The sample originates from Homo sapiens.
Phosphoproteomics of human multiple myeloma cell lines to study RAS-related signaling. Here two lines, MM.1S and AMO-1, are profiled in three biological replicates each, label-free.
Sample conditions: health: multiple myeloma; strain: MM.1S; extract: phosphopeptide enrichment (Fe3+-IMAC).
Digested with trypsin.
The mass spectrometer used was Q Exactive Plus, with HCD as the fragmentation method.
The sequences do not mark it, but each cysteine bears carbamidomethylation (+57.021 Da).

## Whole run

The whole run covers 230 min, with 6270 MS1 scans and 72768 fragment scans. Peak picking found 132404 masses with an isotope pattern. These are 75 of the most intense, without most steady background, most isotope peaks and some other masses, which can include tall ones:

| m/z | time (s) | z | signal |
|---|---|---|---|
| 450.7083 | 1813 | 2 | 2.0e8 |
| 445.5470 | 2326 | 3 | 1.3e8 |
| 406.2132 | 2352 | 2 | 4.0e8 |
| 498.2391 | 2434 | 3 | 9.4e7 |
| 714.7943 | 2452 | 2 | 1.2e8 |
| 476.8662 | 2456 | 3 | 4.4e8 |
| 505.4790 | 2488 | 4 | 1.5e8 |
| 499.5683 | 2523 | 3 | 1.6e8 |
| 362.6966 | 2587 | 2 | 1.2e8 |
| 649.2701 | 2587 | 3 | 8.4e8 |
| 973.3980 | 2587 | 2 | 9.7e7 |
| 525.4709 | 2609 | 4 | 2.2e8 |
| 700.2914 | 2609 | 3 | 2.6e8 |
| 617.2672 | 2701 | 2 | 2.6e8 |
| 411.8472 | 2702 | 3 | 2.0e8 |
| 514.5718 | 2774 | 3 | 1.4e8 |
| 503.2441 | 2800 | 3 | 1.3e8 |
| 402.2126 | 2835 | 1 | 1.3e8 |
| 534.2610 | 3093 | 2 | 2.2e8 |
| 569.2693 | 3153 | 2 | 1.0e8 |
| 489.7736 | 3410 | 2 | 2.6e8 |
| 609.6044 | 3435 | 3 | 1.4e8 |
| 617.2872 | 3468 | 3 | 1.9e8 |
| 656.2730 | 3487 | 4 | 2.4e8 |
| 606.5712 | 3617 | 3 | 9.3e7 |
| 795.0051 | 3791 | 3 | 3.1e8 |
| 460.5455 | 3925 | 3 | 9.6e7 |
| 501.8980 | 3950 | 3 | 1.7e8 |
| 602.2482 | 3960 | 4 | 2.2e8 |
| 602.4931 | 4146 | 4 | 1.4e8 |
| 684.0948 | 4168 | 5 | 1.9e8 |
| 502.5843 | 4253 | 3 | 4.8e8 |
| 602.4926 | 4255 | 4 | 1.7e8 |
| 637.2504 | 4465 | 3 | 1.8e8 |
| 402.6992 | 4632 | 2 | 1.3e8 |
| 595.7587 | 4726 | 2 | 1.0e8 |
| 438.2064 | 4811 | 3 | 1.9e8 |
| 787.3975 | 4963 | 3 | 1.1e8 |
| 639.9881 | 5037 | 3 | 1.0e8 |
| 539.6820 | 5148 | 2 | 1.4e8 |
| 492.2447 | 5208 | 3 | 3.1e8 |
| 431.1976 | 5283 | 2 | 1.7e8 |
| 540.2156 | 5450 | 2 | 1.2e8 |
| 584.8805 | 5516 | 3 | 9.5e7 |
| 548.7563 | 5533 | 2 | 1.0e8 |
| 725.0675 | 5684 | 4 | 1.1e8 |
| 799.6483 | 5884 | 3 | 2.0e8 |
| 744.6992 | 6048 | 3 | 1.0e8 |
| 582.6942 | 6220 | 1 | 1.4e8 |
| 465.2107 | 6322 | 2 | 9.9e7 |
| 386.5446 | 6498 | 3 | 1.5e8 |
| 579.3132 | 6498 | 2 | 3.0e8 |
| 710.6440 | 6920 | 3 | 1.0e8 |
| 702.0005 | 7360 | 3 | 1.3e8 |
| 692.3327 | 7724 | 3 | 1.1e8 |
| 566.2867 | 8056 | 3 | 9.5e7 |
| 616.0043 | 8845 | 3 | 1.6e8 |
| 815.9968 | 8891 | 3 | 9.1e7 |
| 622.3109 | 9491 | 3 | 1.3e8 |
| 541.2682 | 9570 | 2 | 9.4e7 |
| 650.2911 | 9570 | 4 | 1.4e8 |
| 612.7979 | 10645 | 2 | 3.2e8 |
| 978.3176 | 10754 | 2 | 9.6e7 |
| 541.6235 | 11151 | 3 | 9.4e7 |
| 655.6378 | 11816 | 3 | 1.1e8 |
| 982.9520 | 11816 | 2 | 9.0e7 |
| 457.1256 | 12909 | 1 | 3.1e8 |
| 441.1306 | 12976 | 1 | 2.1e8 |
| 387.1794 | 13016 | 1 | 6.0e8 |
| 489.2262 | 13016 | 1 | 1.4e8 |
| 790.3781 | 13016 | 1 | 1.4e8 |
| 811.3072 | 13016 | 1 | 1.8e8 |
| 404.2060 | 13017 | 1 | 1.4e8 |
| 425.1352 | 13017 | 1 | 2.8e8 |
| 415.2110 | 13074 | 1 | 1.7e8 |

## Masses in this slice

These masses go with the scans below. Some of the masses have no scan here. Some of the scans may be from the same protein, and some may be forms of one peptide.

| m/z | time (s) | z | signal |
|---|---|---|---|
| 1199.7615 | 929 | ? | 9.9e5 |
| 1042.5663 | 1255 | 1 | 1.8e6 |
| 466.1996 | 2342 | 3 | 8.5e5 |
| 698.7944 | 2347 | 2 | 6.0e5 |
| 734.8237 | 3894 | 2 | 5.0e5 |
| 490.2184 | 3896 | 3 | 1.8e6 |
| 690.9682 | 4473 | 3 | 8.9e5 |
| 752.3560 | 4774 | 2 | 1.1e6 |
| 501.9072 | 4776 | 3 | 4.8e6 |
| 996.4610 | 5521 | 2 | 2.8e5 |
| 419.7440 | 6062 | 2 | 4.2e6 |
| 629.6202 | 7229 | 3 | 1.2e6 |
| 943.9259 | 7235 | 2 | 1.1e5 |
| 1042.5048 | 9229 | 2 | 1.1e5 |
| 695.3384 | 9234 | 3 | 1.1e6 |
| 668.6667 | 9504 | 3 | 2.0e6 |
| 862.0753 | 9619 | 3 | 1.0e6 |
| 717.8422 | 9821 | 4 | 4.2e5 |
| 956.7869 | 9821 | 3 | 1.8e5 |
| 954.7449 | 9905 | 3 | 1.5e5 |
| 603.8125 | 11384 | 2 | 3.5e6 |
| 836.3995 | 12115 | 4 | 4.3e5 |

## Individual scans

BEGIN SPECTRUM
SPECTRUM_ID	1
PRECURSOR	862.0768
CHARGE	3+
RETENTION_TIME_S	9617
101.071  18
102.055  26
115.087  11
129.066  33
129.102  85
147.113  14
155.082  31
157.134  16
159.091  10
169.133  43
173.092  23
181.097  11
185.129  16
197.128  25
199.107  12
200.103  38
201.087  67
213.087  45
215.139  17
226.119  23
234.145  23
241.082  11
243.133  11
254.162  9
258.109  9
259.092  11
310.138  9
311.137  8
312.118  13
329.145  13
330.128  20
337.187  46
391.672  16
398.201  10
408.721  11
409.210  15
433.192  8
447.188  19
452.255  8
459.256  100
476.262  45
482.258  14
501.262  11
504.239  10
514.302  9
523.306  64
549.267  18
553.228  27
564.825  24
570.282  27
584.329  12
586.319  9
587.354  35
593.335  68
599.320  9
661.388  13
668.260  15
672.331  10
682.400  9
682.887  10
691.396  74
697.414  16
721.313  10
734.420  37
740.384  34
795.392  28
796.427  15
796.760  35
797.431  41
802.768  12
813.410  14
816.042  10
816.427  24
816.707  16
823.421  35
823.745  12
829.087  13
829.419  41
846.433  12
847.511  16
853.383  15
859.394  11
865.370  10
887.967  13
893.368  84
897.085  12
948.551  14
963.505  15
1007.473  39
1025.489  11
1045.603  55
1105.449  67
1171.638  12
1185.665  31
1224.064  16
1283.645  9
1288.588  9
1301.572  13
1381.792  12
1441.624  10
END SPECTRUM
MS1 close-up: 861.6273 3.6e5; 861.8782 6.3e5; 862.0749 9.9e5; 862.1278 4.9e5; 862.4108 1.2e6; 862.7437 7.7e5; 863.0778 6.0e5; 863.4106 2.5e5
Peak labels: 101.071 -> imm(Q), 129.102 -> y1-H2O, 147.113 -> y1, 157.134 -> a2, 169.133 -> int PV-CO, 173.092 -> y3-NH3^2+, 181.097 -> int PT-H2O, 185.129 -> b2, 197.128 -> int PV, 199.107 -> int PT, 213.087 -> int PD, 215.139 -> int TI, 226.119 -> int PQ, 234.145 -> y2, 310.138 -> int PDP, 398.201 -> b7-H3PO4^2+, 409.210 -> int PDPV, 447.188 -> b7^2+, 459.256 -> y4, 501.262 -> b4, 504.239 -> b9-H3PO4^2+, 514.302 -> y9-H2O^2+, 523.306 -> y9^2+, 553.228 -> b9^2+, 564.825 -> y10-H3PO4^2+, 570.282 -> b5-H3PO4, 587.354 -> y5, 593.335 -> y11-H3PO4^2+, 668.260 -> b5, 691.396 -> y13-H3PO4^2+, 721.313 -> b13-H3PO4^2+, 734.420 -> y6, 740.384 -> y13^2+, 795.392 -> b7-H3PO4, 797.431 -> y15-H3PO4^2+, 829.419 -> p-H3PO4^3+, 847.511 -> y7, 865.370 -> a7, 893.368 -> b7, 948.551 -> y8, 1007.473 -> b9-H3PO4, 1045.603 -> y9, 1105.449 -> b9, 1185.665 -> y11-H3PO4, 1283.645 -> y11, 1301.572 -> b11, 1381.792 -> y13-H3PO4, 1441.624 -> b13-H3PO4
Putative peptide: IACRS[+79.9663]PQPDPVGT[+79.9663]PTIFKPQSK
Certainty: high
Source protein: Proliferation marker protein Ki-67 (MKI67, P46013)

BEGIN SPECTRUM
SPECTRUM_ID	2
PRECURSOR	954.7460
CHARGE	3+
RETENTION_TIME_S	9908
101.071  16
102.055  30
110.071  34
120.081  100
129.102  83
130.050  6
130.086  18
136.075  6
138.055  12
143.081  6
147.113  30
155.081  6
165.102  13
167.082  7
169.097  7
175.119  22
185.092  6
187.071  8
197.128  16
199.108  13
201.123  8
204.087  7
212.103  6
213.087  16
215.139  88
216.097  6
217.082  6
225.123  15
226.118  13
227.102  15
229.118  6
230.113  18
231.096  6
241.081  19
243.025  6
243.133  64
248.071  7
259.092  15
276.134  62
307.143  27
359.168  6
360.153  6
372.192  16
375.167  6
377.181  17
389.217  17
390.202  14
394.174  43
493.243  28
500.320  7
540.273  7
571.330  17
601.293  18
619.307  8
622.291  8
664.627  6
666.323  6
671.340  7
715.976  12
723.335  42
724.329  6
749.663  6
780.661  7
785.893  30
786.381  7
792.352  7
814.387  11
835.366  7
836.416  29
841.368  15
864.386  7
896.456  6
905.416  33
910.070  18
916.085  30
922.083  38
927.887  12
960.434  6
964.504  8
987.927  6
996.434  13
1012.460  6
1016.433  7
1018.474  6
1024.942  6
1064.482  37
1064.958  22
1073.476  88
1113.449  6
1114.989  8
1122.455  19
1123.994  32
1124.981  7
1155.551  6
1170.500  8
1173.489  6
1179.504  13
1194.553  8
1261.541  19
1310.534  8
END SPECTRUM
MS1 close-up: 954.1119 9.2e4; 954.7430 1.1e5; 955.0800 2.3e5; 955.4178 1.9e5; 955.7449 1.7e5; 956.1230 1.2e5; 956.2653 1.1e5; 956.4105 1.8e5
Peak labels: 101.071 -> imm(Q), 102.055 -> a1, 110.071 -> imm(H), 120.081 -> imm(F), 129.102 -> y1-H2O, 130.086 -> y1-NH3, 147.113 -> y1, 155.081 -> int PG, 199.108 -> int TP, 201.123 -> int EV-CO, 212.103 -> int QT-H2O, 213.087 -> int TE-H2O, 215.139 -> a2, 217.082 -> int TD, 225.123 -> b2-H2O, 229.118 -> int EV, 230.113 -> int QT, 231.096 -> int TE, 241.081 -> int EE-H2O, 243.133 -> b2, 248.071 -> int SC, 259.092 -> int EE, 276.134 -> int FQ, 307.143 -> y2, 359.168 -> int FQT-H2O, 372.192 -> b3-H2O, 377.181 -> int FQT, 389.217 -> int LFQ, 390.202 -> b3, 394.174 -> y3, 493.243 -> y4, 540.273 -> y9^2+, 601.293 -> b5-H2O, 619.307 -> b5, 622.291 -> y5, 723.335 -> y6, 836.416 -> y7, 922.083 -> p-H3PO4^3+, 964.504 -> y8, 996.434 -> y17-H3PO4^2+, 1024.942 -> y18-H3PO4^2+, 1073.476 -> y19-H3PO4^2+, 1113.449 -> y19-H2O^2+, 1122.455 -> y19^2+, 1123.994 -> y20-H3PO4^2+, 1194.553 -> y10, 1310.534 -> y22^2+
Putative peptide: ELFQTPGHTEES[+79.9663]MTDDKITEVSCK
Certainty: low
Alternatives: ELFQTPGHTEESMT[+79.9663]DDKITEVSCK - very low; ELFQTPGHT[+79.9663]EESMTDDKITEVSCK - very low
Source protein: Proliferation marker protein Ki-67 (MKI67, P46013)

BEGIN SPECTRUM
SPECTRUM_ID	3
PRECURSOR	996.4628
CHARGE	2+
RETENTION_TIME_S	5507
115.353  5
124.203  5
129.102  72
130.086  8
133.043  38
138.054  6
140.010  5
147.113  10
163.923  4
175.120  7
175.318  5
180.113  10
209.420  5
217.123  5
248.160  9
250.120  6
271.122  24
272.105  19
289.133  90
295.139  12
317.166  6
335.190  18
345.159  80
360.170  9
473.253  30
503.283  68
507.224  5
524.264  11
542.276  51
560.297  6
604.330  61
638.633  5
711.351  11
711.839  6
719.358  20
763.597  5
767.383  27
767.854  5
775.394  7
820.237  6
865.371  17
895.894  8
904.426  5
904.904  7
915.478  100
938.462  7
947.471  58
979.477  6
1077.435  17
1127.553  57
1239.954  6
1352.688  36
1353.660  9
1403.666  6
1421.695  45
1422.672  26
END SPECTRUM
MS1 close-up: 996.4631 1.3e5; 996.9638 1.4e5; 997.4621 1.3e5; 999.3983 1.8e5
Peak labels: 129.102 -> y1-H2O, 130.086 -> y1-NH3, 133.043 -> imm(C(cam)), 147.113 -> y1, 248.160 -> y2, 289.133 -> int CK, 317.166 -> a3, 335.190 -> y3, 345.159 -> b3, 360.170 -> int ACK, 473.253 -> b4, 503.283 -> y5, 542.276 -> b5-H3PO4, 604.330 -> y6, 711.351 -> y14-H3PO4^2+, 719.358 -> y7, 767.383 -> b7-H3PO4, 775.394 -> y15-H3PO4^2+, 865.371 -> b7, 895.894 -> y16-NH3^2+, 915.478 -> y9, 947.471 -> p-H3PO4^2+, 979.477 -> b9-H3PO4, 1077.435 -> b9, 1127.553 -> y11, 1421.695 -> y14-H3PO4
Putative peptide: IACKS[+79.9663]PQPDPVDTPASTK
Certainty: high
Source protein: Proliferation marker protein Ki-67 (MKI67, P46013)

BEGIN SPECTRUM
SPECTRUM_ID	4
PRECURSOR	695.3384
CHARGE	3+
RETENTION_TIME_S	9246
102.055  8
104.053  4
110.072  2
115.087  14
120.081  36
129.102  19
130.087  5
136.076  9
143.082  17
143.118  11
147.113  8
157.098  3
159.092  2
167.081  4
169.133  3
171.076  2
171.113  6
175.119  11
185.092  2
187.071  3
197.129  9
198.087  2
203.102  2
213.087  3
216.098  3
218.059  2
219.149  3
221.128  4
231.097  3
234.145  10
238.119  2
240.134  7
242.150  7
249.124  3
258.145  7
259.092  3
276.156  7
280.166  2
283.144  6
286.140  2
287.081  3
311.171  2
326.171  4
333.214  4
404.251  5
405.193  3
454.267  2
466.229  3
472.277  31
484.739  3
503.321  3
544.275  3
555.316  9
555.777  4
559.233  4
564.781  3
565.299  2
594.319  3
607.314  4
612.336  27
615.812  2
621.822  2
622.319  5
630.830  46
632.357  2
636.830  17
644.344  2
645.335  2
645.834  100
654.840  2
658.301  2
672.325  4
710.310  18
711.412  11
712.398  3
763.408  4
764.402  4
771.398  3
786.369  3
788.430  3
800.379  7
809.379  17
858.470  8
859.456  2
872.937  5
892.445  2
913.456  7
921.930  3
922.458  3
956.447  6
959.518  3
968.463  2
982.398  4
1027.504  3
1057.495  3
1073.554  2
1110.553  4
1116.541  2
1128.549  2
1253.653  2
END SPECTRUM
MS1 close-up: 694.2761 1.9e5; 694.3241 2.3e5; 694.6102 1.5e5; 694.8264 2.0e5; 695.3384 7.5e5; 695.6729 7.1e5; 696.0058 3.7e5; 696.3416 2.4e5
Peak labels: 102.055 -> imm(E), 115.087 -> a2, 120.081 -> imm(F), 129.102 -> y1-H2O, 130.087 -> y1-NH3, 143.082 -> b2, 143.118 -> int AV-CO, 147.113 -> y1, 157.098 -> int VG, 169.133 -> int PV-CO, 171.113 -> int AV, 187.071 -> int GE, 197.129 -> int PV, 198.087 -> int NT-H2O, 216.098 -> int NT, 221.128 -> int TF-CO, 231.097 -> int EE-CO, 242.150 -> b3, 249.124 -> int TF, 258.145 -> y2-H2O, 259.092 -> int EE, 276.156 -> y2, 286.140 -> int VGE, 326.171 -> int PVE, 405.193 -> y7^2+, 454.267 -> y4-H2O, 472.277 -> y4, 555.316 -> y5-H3PO4, 555.777 -> b11-H2O^2+, 564.781 -> b11^2+, 612.336 -> y6-H3PO4, 710.310 -> y6, 800.379 -> b8, 809.379 -> y7, 858.470 -> y8-H3PO4, 872.937 -> y16-H3PO4^2+, 913.456 -> b9, 921.930 -> y16^2+, 956.447 -> y8, 959.518 -> y9-H3PO4, 1027.504 -> b10, 1057.495 -> y9, 1073.554 -> y10-H3PO4, 1128.549 -> b11
Putative peptide: AAVGEEKDINTFVGT[+79.9663]PVEK
Certainty: high
Source protein: Proliferation marker protein Ki-67 (MKI67, P46013)

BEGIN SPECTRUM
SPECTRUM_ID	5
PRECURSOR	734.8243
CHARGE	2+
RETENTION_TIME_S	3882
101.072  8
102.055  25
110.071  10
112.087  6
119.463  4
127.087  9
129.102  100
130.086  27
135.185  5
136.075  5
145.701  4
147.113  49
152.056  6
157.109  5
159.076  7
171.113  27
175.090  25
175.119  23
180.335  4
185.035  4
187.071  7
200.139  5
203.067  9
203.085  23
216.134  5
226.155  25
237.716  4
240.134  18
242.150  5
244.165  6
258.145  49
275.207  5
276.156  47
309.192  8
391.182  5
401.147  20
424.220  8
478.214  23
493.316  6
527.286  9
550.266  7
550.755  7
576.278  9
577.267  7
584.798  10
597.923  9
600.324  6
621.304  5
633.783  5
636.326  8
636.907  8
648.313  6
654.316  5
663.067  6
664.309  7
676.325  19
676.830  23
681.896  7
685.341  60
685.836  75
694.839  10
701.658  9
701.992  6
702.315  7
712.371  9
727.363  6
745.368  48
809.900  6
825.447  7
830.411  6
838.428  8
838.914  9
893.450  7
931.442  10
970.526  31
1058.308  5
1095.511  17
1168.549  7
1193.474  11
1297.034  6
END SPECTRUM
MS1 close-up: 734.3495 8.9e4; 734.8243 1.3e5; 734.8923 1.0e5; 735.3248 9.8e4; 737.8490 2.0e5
Peak labels: 102.055 -> imm(E), 129.102 -> y1-H2O, 130.086 -> y1-NH3, 147.113 -> y1, 171.113 -> int AV, 175.090 -> a2, 203.067 -> int SD, 203.085 -> b2, 226.155 -> int PK, 258.145 -> y2-H2O, 276.156 -> y2, 391.182 -> y3, 401.147 -> b4-H3PO4, 478.214 -> y4, 493.316 -> int PKPAV, 527.286 -> y10-H3PO4^2+, 576.278 -> y10^2+, 584.798 -> y11-H3PO4^2+, 633.783 -> y11^2+, 648.313 -> y6, 685.836 -> p-H3PO4^2+, 727.363 -> y7-H2O, 745.368 -> y7, 893.450 -> b9-H3PO4, 970.526 -> y9, 1095.511 -> b11-H3PO4, 1193.474 -> b11
Putative peptide: AMDT[+79.9663]PKPAVSDEK
Certainty: high
Source protein: Proliferation marker protein Ki-67 (MKI67, P46013)

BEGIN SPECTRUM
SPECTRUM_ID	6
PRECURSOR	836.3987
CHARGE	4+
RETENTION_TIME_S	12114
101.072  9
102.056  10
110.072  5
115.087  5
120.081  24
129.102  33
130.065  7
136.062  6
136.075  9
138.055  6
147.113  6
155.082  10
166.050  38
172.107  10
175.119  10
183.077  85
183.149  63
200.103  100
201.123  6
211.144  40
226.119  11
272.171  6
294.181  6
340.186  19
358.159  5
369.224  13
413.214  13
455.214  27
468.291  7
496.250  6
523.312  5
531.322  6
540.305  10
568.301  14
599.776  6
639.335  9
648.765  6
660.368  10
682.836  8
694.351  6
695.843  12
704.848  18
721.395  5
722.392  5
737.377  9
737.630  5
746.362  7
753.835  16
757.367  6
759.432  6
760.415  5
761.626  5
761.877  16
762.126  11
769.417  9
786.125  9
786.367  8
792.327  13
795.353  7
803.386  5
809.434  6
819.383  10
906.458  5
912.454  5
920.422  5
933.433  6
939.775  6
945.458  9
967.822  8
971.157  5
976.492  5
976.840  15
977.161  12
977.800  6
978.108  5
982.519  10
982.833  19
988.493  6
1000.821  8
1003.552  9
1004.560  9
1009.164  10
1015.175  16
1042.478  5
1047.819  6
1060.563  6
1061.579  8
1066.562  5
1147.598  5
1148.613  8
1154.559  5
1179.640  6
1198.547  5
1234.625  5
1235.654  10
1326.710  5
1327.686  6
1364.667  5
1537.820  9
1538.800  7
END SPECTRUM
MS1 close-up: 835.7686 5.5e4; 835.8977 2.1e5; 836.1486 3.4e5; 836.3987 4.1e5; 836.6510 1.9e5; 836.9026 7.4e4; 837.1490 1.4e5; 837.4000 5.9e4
Peak labels: 101.072 -> imm(Q), 102.056 -> imm(E), 110.072 -> imm(H), 120.081 -> imm(F), 129.102 -> y1-H2O, 147.113 -> y1, 172.107 -> a2, 183.077 -> b2-NH3, 200.103 -> b2, 340.186 -> int PLE, 358.159 -> int LED, 413.214 -> y3, 455.214 -> int PLED, 496.250 -> y4-H3PO4, 568.301 -> int PLEDL, 599.776 -> y10-H3PO4^2+, 639.335 -> int PLEDLA, 648.765 -> y10^2+, 694.351 -> y6-H3PO4, 704.848 -> y12-H3PO4^2+, 753.835 -> y12^2+, 792.327 -> y6, 795.353 -> y13-H3PO4^2+, 920.422 -> y7, 1047.819 -> y26^3+, 1198.547 -> y10-H3PO4
Putative peptide: AQPLEDLAGLKELFQT[+79.9663]PICTDKPTT[+79.9663]HEK with an M+2 precursor
Certainty: medium
Alternatives: AQPLEDLAGLKELFQT[+79.9663]PICTDKPT[+79.9663]THEK with an M+2 precursor - very low
Source protein: Proliferation marker protein Ki-67 (MKI67, P46013)

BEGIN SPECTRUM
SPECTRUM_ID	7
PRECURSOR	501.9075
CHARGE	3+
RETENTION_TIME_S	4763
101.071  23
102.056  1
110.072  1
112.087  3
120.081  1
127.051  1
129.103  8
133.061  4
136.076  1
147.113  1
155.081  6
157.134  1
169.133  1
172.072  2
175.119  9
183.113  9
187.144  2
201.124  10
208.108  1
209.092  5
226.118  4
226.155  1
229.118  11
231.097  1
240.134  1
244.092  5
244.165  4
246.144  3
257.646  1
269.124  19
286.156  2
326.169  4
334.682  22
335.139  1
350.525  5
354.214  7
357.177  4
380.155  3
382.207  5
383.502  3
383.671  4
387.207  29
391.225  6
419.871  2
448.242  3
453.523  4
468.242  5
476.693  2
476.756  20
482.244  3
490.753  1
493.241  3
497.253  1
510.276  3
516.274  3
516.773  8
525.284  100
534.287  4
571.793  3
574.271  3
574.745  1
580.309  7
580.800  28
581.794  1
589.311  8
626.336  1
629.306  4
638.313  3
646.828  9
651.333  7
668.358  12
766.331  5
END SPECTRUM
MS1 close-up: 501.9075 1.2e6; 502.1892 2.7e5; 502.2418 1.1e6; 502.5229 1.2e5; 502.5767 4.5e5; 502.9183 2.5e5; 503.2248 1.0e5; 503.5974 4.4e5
Peak labels: 101.071 -> imm(Q), 112.087 -> imm(R-NH3), 155.081 -> int PG, 172.072 -> int GN, 175.119 -> y1, 201.124 -> a2, 226.118 -> int QP, 229.118 -> b2, 244.092 -> int DQ, 257.646 -> y4-H3PO4^2+, 269.124 -> int PGN, 286.156 -> y5-H3PO4^2+, 334.682 -> y6-H3PO4^2+, 357.177 -> b3, 382.207 -> int PGNL, 383.671 -> y6^2+, 391.225 -> y7-H3PO4^2+, 448.242 -> y8-H3PO4^2+, 476.756 -> y9-H3PO4^2+, 493.241 -> b5-H2O, 525.284 -> y10-H3PO4^2+, 574.271 -> y10^2+, 589.311 -> y11-H3PO4^2+, 646.828 -> y12-H3PO4^2+, 668.358 -> y6-H3PO4, 766.331 -> y6
Putative peptide: LDQPGNLPGS[+79.9663]NRR
Certainty: high
Source protein: Proliferation marker protein Ki-67 (MKI67, P46013)

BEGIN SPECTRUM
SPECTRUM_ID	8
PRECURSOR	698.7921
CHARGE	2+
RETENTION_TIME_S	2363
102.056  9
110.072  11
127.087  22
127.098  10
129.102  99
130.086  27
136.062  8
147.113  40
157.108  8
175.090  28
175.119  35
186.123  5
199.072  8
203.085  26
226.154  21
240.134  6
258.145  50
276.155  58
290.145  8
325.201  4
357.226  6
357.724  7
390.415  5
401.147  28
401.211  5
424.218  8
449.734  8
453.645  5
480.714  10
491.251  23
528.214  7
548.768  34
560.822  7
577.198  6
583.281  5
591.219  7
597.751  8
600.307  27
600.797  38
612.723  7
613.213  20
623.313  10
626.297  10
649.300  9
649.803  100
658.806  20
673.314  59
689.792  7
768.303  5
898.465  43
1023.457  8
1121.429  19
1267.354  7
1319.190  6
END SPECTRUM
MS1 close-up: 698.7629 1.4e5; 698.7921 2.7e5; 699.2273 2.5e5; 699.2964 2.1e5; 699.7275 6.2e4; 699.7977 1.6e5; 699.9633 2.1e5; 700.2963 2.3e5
Peak labels: 102.056 -> imm(E), 129.102 -> y1-H2O, 130.086 -> y1-NH3, 147.113 -> y1, 175.090 -> a2, 203.085 -> b2, 226.154 -> int PK, 258.145 -> y2-H2O, 276.155 -> y2, 401.147 -> b4-H3PO4, 401.211 -> y8^2+, 449.734 -> y9^2+, 491.251 -> y10-H3PO4^2+, 548.768 -> y11-H3PO4^2+, 597.751 -> y11^2+, 626.297 -> b6-H3PO4, 649.803 -> p-H3PO4^2+, 673.314 -> y7, 689.792 -> p-H2O^2+, 898.465 -> y9, 1023.457 -> b11-H3PO4, 1121.429 -> b11
Putative peptide: AMDT[+79.9663]PKPAGGDEK
Certainty: high
Source protein: Proliferation marker protein Ki-67 (MKI67, P46013)

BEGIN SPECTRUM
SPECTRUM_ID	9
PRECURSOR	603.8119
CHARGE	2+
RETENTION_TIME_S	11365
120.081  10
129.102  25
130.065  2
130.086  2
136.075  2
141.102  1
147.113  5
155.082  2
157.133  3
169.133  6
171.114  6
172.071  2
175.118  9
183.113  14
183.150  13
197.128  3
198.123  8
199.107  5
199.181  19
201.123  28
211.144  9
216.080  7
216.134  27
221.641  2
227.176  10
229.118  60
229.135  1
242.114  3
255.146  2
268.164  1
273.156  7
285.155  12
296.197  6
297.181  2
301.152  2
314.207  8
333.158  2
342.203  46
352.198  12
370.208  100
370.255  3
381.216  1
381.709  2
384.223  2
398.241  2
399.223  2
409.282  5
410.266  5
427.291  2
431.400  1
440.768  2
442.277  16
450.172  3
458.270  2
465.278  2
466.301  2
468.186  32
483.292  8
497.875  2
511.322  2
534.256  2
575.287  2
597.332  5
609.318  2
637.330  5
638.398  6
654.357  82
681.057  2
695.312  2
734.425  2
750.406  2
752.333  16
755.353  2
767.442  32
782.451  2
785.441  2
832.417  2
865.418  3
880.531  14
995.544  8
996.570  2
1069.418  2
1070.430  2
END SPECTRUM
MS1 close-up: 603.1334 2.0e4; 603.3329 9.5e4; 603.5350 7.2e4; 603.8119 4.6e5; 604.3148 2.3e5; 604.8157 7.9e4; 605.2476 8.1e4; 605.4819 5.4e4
Peak labels: 129.102 -> y1-H2O, 130.086 -> y1-NH3, 147.113 -> y1, 155.082 -> int PG, 171.114 -> int LG, 172.071 -> int GN, 183.150 -> int LP-CO, 199.181 -> int LL-CO, 201.123 -> a2, 211.144 -> int LP, 216.134 -> y2-H3PO4, 227.176 -> int LL, 229.118 -> b2, 268.164 -> int LPG, 273.156 -> y3-H3PO4, 285.155 -> int LGN, 314.207 -> a3, 342.203 -> b3, 370.208 -> y4-H3PO4, 384.223 -> y8-H3PO4^2+, 398.241 -> int LLGN, 399.223 -> int DLLG, 440.768 -> y9-H3PO4^2+, 450.172 -> y4-H2O, 468.186 -> y4, 483.292 -> y5-H3PO4, 597.332 -> y6-H3PO4, 609.318 -> b6-NH3, 654.357 -> y7-H3PO4, 695.312 -> y6, 752.333 -> y7, 767.442 -> y8-H3PO4, 865.418 -> y8, 880.531 -> y9-H3PO4, 995.544 -> y10-H3PO4
Putative peptide: LDLLGNLPGS[+79.9663]K
Certainty: high
Source protein: Proliferation marker protein Ki-67 (MKI67, P46013)

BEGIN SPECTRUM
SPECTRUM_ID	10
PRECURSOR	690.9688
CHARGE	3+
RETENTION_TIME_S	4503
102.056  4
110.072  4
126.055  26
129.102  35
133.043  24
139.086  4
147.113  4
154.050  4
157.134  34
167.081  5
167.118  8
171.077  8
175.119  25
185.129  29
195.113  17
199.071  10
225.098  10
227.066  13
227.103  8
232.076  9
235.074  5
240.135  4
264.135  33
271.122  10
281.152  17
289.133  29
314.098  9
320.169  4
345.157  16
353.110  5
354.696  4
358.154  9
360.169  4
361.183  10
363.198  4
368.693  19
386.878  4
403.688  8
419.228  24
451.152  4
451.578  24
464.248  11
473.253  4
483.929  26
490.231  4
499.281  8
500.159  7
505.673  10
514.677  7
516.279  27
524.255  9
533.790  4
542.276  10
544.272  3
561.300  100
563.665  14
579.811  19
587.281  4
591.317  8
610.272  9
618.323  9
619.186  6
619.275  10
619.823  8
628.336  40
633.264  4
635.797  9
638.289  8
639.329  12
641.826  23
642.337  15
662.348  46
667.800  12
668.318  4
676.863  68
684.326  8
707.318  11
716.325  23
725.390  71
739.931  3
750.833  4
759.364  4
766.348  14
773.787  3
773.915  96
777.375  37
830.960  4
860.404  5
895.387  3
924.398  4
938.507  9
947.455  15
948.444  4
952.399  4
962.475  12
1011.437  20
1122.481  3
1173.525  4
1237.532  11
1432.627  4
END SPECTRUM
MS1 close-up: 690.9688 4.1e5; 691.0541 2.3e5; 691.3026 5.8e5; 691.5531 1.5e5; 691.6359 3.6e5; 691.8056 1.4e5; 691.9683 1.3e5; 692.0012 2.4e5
Peak labels: 102.056 -> imm(E), 133.043 -> imm(C(cam)), 157.134 -> a2, 167.118 -> b2-H2O, 175.119 -> y1, 185.129 -> b2, 281.152 -> y5^2+, 320.169 -> b6-H3PO4^2+, 345.157 -> b3, 360.169 -> int ACK, 363.198 -> y3, 368.693 -> b7-H3PO4^2+, 451.152 -> int SM[+15.9949]DT, 464.248 -> y4, 473.253 -> b4, 542.276 -> b5-H3PO4, 544.272 -> y5-NH3, 561.300 -> y5, 610.272 -> y11-H2O^2+, 619.275 -> y11^2+, 635.797 -> y12-CH4SO^2+, 639.329 -> b6-H3PO4, 662.348 -> y6, 667.800 -> y12^2+, 684.326 -> y13-CH4SO^2+, 707.318 -> y13-H2O^2+, 716.325 -> y13^2+, 750.833 -> y14-H3PO4^2+, 759.364 -> y7-H2O, 777.375 -> y7, 924.398 -> y8, 962.475 -> b9-H3PO4, 1011.437 -> y9, 1122.481 -> y10-H2O, 1237.532 -> y11
Putative peptide: IACKS[+79.9663]PPPESM[+15.9949]DTPTSTR
Certainty: high
Source protein: Proliferation marker protein Ki-67 (MKI67, P46013)

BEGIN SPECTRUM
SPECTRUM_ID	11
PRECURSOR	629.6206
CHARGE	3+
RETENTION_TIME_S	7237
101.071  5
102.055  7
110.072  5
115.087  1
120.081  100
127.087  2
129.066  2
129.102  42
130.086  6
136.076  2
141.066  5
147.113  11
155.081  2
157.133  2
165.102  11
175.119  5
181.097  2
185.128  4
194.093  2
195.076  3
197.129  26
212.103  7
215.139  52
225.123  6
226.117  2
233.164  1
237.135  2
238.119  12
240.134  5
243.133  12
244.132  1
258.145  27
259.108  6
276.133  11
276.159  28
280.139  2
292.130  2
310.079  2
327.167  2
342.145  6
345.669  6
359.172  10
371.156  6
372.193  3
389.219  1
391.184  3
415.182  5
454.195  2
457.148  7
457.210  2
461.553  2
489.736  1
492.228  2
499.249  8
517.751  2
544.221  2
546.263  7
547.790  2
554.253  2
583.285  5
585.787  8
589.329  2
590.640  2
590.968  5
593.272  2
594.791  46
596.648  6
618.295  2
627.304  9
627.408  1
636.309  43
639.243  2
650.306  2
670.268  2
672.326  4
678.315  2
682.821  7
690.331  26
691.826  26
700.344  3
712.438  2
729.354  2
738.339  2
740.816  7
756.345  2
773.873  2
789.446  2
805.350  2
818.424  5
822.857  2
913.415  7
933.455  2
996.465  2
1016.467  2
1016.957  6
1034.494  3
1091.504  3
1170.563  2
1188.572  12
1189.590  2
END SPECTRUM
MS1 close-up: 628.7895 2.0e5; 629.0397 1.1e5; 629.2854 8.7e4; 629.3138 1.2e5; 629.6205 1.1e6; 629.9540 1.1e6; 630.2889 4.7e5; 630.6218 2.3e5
Peak labels: 101.071 -> imm(Q), 102.055 -> a1, 120.081 -> imm(F), 127.087 -> int PG-CO, 129.102 -> y1-H2O, 130.086 -> y1-NH3, 147.113 -> y1, 155.081 -> int PG, 215.139 -> a2, 225.123 -> b2-H2O, 243.133 -> b2, 258.145 -> y2-H2O, 276.133 -> int FQ, 276.159 -> y2, 310.079 -> int QT[+79.9663], 345.669 -> y6^2+, 371.156 -> int PGTD, 372.193 -> b3-H2O, 389.219 -> int LFQ, 391.184 -> y3, 415.182 -> int PTTD, 457.148 -> int FQT[+79.9663], 492.228 -> y4, 499.249 -> int PGTDK, 517.751 -> y9^2+, 544.221 -> int PTTDE, 546.263 -> y10^2+, 585.787 -> y11-H2O^2+, 593.272 -> y5, 594.791 -> y11^2+, 636.309 -> y12-H3PO4^2+, 672.326 -> y6-H2O, 690.331 -> y6, 700.344 -> y13-H3PO4^2+, 740.816 -> y13-NH3^2+, 773.873 -> y14-H3PO4^2+, 818.424 -> y7, 822.857 -> y14^2+, 933.455 -> y8, 1034.494 -> y9, 1091.504 -> y10, 1170.563 -> y11-H2O, 1188.572 -> y11
Putative peptide: ELFQT[+79.9663]PGTDKPTTDEK
Certainty: high
Source protein: Proliferation marker protein Ki-67 (MKI67, P46013)

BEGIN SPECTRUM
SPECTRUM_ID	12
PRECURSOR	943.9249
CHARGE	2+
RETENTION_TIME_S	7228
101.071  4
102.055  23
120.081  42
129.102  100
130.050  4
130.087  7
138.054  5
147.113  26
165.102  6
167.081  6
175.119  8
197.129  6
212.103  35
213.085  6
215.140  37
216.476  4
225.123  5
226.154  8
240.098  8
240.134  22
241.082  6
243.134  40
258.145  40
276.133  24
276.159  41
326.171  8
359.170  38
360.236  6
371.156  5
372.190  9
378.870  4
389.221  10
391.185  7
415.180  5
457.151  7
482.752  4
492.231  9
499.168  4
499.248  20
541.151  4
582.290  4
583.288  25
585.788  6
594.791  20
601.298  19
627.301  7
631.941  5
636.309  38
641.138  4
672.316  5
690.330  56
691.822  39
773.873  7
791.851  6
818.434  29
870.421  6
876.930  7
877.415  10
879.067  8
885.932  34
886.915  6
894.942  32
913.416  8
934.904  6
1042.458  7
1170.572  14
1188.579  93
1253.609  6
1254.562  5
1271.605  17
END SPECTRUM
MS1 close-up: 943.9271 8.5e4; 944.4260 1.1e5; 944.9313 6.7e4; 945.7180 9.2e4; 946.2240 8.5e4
The same neutral mass as scan 11, in a different charge state and at about the same time. The peaks in common include that scan's y1, y2, y3, y4, y6, y7, y11 and y11^2+.
Peak labels: 101.071 -> imm(Q), 102.055 -> a1, 120.081 -> imm(F), 129.102 -> y1-H2O, 130.087 -> y1-NH3, 147.113 -> y1, 215.140 -> a2, 225.123 -> b2-H2O, 226.154 -> int KP, 243.134 -> b2, 258.145 -> y2-H2O, 276.133 -> int FQ, 276.159 -> y2, 371.156 -> int PGTD, 372.190 -> b3-H2O, 389.221 -> int LFQ, 391.185 -> y3, 415.180 -> int PTTD, 457.151 -> int FQT[+79.9663], 492.231 -> y4, 499.248 -> int PGTDK, 585.788 -> y11-H2O^2+, 594.791 -> y11^2+, 601.298 -> b5-H3PO4, 636.309 -> y12-H3PO4^2+, 672.316 -> y6-H2O, 690.330 -> y6, 773.873 -> y14-H3PO4^2+, 818.434 -> y7, 894.942 -> p-H3PO4^2+, 1170.572 -> y11-H2O, 1188.579 -> y11, 1271.605 -> y12-H3PO4
Putative peptide: ELFQT[+79.9663]PGTDKPTTDEK
Certainty: high
Source protein: Proliferation marker protein Ki-67 (MKI67, P46013)

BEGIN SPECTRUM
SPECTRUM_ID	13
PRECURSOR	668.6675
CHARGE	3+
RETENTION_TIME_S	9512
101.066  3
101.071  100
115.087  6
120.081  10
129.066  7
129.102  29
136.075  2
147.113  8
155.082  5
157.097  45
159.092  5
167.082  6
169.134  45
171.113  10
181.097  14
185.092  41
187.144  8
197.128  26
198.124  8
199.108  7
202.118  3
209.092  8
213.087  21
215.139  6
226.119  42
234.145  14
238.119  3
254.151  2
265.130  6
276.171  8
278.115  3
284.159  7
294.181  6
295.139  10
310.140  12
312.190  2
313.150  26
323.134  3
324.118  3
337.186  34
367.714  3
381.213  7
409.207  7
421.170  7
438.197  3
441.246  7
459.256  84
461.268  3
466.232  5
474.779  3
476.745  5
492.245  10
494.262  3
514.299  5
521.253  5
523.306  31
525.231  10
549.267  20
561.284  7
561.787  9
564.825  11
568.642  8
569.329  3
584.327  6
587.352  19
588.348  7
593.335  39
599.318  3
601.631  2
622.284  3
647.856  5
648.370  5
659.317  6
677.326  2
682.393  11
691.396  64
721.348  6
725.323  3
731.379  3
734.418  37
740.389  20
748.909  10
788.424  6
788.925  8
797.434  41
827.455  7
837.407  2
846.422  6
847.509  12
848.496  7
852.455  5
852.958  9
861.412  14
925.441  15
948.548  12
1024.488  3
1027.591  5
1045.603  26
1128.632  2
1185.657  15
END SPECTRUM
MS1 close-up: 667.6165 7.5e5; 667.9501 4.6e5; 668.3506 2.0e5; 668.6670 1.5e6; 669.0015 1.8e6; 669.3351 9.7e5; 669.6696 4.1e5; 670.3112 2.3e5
Relative to scan 1, the neutral mass is about 580.23 Da lighter. The peaks in common include scan 1's y4, y5, y6, y7, y8, y9, y9^2+ and y13^2+. Shifted by that mass: that scan's b9 to 525.231 (b5 here), b11 to 721.348 (b7 here).
Peak labels: 101.071 -> imm(Q), 120.081 -> imm(F), 129.102 -> y1-H2O, 147.113 -> y1, 157.097 -> a2, 167.082 -> b2-H2O, 169.134 -> int PV-CO, 171.113 -> int PT-CO, 181.097 -> int PT-H2O, 185.092 -> b2, 187.144 -> int TI-CO, 197.128 -> int PV, 198.124 -> int PQ-CO, 199.108 -> int PT, 213.087 -> int PD, 215.139 -> int TI, 226.119 -> int PQ, 234.145 -> y2, 254.151 -> int PVG, 276.171 -> int FK, 294.181 -> y5^2+, 295.139 -> b3-H2O, 310.140 -> int PDP, 312.190 -> int PTI, 313.150 -> b3, 367.714 -> y6^2+, 409.207 -> int PDPV, 438.197 -> int PQPD, 441.246 -> y4-H2O, 459.256 -> y4, 466.232 -> int PDPVG, 474.779 -> y8^2+, 514.299 -> y9-H2O^2+, 523.306 -> y9^2+, 525.231 -> b5, 564.825 -> y10-H3PO4^2+, 587.352 -> y5, 593.335 -> y11-H3PO4^2+, 622.284 -> b6, 691.396 -> y13-H3PO4^2+, 721.348 -> b7, 731.379 -> y13-H2O^2+, 734.418 -> y6, 740.389 -> y13^2+, 748.909 -> y14-H3PO4^2+, 797.434 -> y15-H3PO4^2+, 846.422 -> y15^2+, 847.509 -> y7, 861.412 -> b9-H3PO4, 948.548 -> y8, 1027.591 -> y9-H2O, 1045.603 -> y9, 1128.632 -> y10-H3PO4, 1185.657 -> y11-H3PO4
Putative peptide: SPQPDPVGT[+79.9663]PTIFKPQSK
Certainty: high
Source protein: Proliferation marker protein Ki-67 (MKI67, P46013)

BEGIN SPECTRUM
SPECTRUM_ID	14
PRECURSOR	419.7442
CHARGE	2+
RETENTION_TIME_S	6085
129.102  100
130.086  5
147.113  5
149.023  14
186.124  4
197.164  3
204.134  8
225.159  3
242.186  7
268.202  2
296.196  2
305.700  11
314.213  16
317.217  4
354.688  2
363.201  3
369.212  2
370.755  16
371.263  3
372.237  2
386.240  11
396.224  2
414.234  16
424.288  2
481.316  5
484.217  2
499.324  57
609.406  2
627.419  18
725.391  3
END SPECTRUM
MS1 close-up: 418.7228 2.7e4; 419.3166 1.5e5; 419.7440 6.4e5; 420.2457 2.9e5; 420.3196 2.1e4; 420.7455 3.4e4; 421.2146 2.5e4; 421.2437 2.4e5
Peak labels: 129.102 -> y1-H2O, 130.086 -> y1-NH3, 147.113 -> y1, 186.124 -> y2-H2O, 204.134 -> y2, 225.159 -> b2-NH3, 242.186 -> b2, 314.213 -> y6-H3PO4^2+, 317.217 -> y3, 354.688 -> y6-NH3^2+, 363.201 -> y6^2+, 370.755 -> p-H3PO4^2+, 386.240 -> y4-H3PO4, 424.288 -> b4-H3PO4, 484.217 -> y4, 499.324 -> y5-H3PO4, 627.419 -> y6-H3PO4, 725.391 -> y6
Putative peptide: LKIS[+79.9663]LGK
Certainty: fairly high
Source protein: Proliferation marker protein Ki-67 (MKI67, P46013) (or a close relative)

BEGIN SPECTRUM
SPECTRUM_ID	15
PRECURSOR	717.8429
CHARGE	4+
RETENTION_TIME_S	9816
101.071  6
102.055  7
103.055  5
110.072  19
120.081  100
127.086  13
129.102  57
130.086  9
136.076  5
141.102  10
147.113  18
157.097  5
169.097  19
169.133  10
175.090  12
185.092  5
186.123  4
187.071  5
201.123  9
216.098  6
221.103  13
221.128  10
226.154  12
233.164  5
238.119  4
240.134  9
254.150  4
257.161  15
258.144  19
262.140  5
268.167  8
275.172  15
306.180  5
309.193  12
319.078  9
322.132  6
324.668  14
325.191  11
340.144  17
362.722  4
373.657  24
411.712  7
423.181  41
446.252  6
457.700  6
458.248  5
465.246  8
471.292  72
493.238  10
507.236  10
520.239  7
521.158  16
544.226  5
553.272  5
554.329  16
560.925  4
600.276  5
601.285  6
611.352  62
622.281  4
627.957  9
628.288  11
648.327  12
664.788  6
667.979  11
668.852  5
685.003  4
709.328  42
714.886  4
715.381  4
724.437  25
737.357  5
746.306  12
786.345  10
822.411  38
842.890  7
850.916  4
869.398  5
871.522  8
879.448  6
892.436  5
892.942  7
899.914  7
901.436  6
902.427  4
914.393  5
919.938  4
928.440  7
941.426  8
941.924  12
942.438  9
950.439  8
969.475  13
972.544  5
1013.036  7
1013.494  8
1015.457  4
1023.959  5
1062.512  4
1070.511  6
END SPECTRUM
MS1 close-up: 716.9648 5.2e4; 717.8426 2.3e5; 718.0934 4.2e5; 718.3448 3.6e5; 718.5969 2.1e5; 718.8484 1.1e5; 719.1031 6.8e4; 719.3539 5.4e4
Peak labels: 101.071 -> imm(Q), 102.055 -> imm(E), 110.072 -> imm(H), 120.081 -> imm(F), 129.102 -> y1-H2O, 130.086 -> y1-NH3, 141.102 -> int PA-CO, 147.113 -> y1, 157.097 -> int VG, 169.097 -> int PA, 175.090 -> a2, 187.071 -> int GE, 216.098 -> int NT, 226.154 -> int PK, 257.161 -> y2-H2O, 258.144 -> y2-NH3, 268.167 -> int PAV, 275.172 -> y2, 306.180 -> y6-H3PO4^2+, 319.078 -> int HT[+79.9663], 322.132 -> b3-H2O, 324.668 -> b6-H3PO4^2+, 340.144 -> b3, 362.722 -> y7-H3PO4^2+, 373.657 -> b6^2+, 411.712 -> y7^2+, 423.181 -> b4-H3PO4, 457.700 -> b8^2+, 458.248 -> b9-H3PO4^2+, 471.292 -> y4, 507.236 -> b9^2+, 520.239 -> b5-H3PO4, 521.158 -> b4, 544.226 -> int HT[+79.9663]PK, 554.329 -> y5-H3PO4, 600.276 -> b11^2+, 611.352 -> y6-H3PO4, 648.327 -> b6-H3PO4, 664.788 -> b12^2+, 709.328 -> y6, 724.437 -> y7-H3PO4, 737.357 -> b14-H3PO4^2+, 746.306 -> b6, 786.345 -> b14^2+, 822.411 -> y7, 842.890 -> b15^2+, 850.916 -> b16-H3PO4^2+, 879.448 -> y16-H3PO4^2+, 899.914 -> b16^2+, 901.436 -> b17-H3PO4^2+, 914.393 -> b8, 919.938 -> y16-NH3^2+, 928.440 -> y16^2+, 941.426 -> b17-H2O^2+, 941.924 -> b17-NH3^2+, 950.439 -> b17^2+, 969.475 -> y8, 972.544 -> y9-H3PO4, 1013.036 -> y19-H3PO4^2+, 1013.494 -> y18^2+, 1015.457 -> b18-NH3^2+, 1023.959 -> b18^2+, 1070.511 -> y9
Putative peptide: AMHT[+79.9663]PKPAVGEEKDINTFLGT[+79.9663]PVQK
Certainty: high
Source protein: Proliferation marker protein Ki-67 (MKI67, P46013)

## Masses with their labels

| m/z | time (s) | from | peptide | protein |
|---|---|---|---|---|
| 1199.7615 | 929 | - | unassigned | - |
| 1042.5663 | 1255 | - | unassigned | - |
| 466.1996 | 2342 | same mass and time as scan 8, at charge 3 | AMDT[+79.9663]PKPAGGDEK | MKI67 |
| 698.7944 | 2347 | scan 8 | AMDT[+79.9663]PKPAGGDEK | MKI67 |
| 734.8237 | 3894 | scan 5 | AMDT[+79.9663]PKPAVSDEK | MKI67 |
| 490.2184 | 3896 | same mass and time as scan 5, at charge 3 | AMDT[+79.9663]PKPAVSDEK | MKI67 |
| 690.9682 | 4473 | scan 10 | IACKS[+79.9663]PPPESM[+15.9949]DTPTSTR | MKI67 |
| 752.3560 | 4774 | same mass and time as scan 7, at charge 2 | LDQPGNLPGS[+79.9663]NRR | MKI67 |
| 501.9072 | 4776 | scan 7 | LDQPGNLPGS[+79.9663]NRR | MKI67 |
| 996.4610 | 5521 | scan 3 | IACKS[+79.9663]PQPDPVDTPASTK | MKI67 |
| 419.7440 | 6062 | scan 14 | LKIS[+79.9663]LGK | MKI67 (or a close relative) |
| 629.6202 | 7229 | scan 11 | ELFQT[+79.9663]PGTDKPTTDEK | MKI67 |
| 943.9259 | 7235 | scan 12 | ELFQT[+79.9663]PGTDKPTTDEK | MKI67 |
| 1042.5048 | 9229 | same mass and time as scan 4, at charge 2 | AAVGEEKDINTFVGT[+79.9663]PVEK | MKI67 |
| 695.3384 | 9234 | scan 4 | AAVGEEKDINTFVGT[+79.9663]PVEK | MKI67 |
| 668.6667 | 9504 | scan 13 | SPQPDPVGT[+79.9663]PTIFKPQSK | MKI67 |
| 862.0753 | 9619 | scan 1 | IACRS[+79.9663]PQPDPVGT[+79.9663]PTIFKPQSK | MKI67 |
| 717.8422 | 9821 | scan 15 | AMHT[+79.9663]PKPAVGEEKDINTFLGT[+79.9663]PVQK | MKI67 |
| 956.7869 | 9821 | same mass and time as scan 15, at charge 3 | AMHT[+79.9663]PKPAVGEEKDINTFLGT[+79.9663]PVQK | MKI67 |
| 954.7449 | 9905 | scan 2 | ELFQTPGHTEES[+79.9663]MTDDKITEVSCK (site uncertain) | MKI67 |
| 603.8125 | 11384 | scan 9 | LDLLGNLPGS[+79.9663]K | MKI67 |
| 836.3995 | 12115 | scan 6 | AQPLEDLAGLKELFQT[+79.9663]PICTDKPTT[+79.9663]HEK with an M+2 precursor (site uncertain) | MKI67 |

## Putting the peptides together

- Scans 1, 2, 3, 4, 5, 6, 7, 8, 9, 10, 11, 12, 13, 14 and 15: 14 peptides of Proliferation marker protein Ki-67 (MKI67, P46013). These scans cover residues 1781-1818, 1909-1938, 1959-1982, 1999-2005, 2101-2118, 2188-2215, 2219-2240, 2265-2277, 2321-2336, 2340-2357 and 2386-2398 of its 3256 residues. 1 of the peptides could also come from a close relative.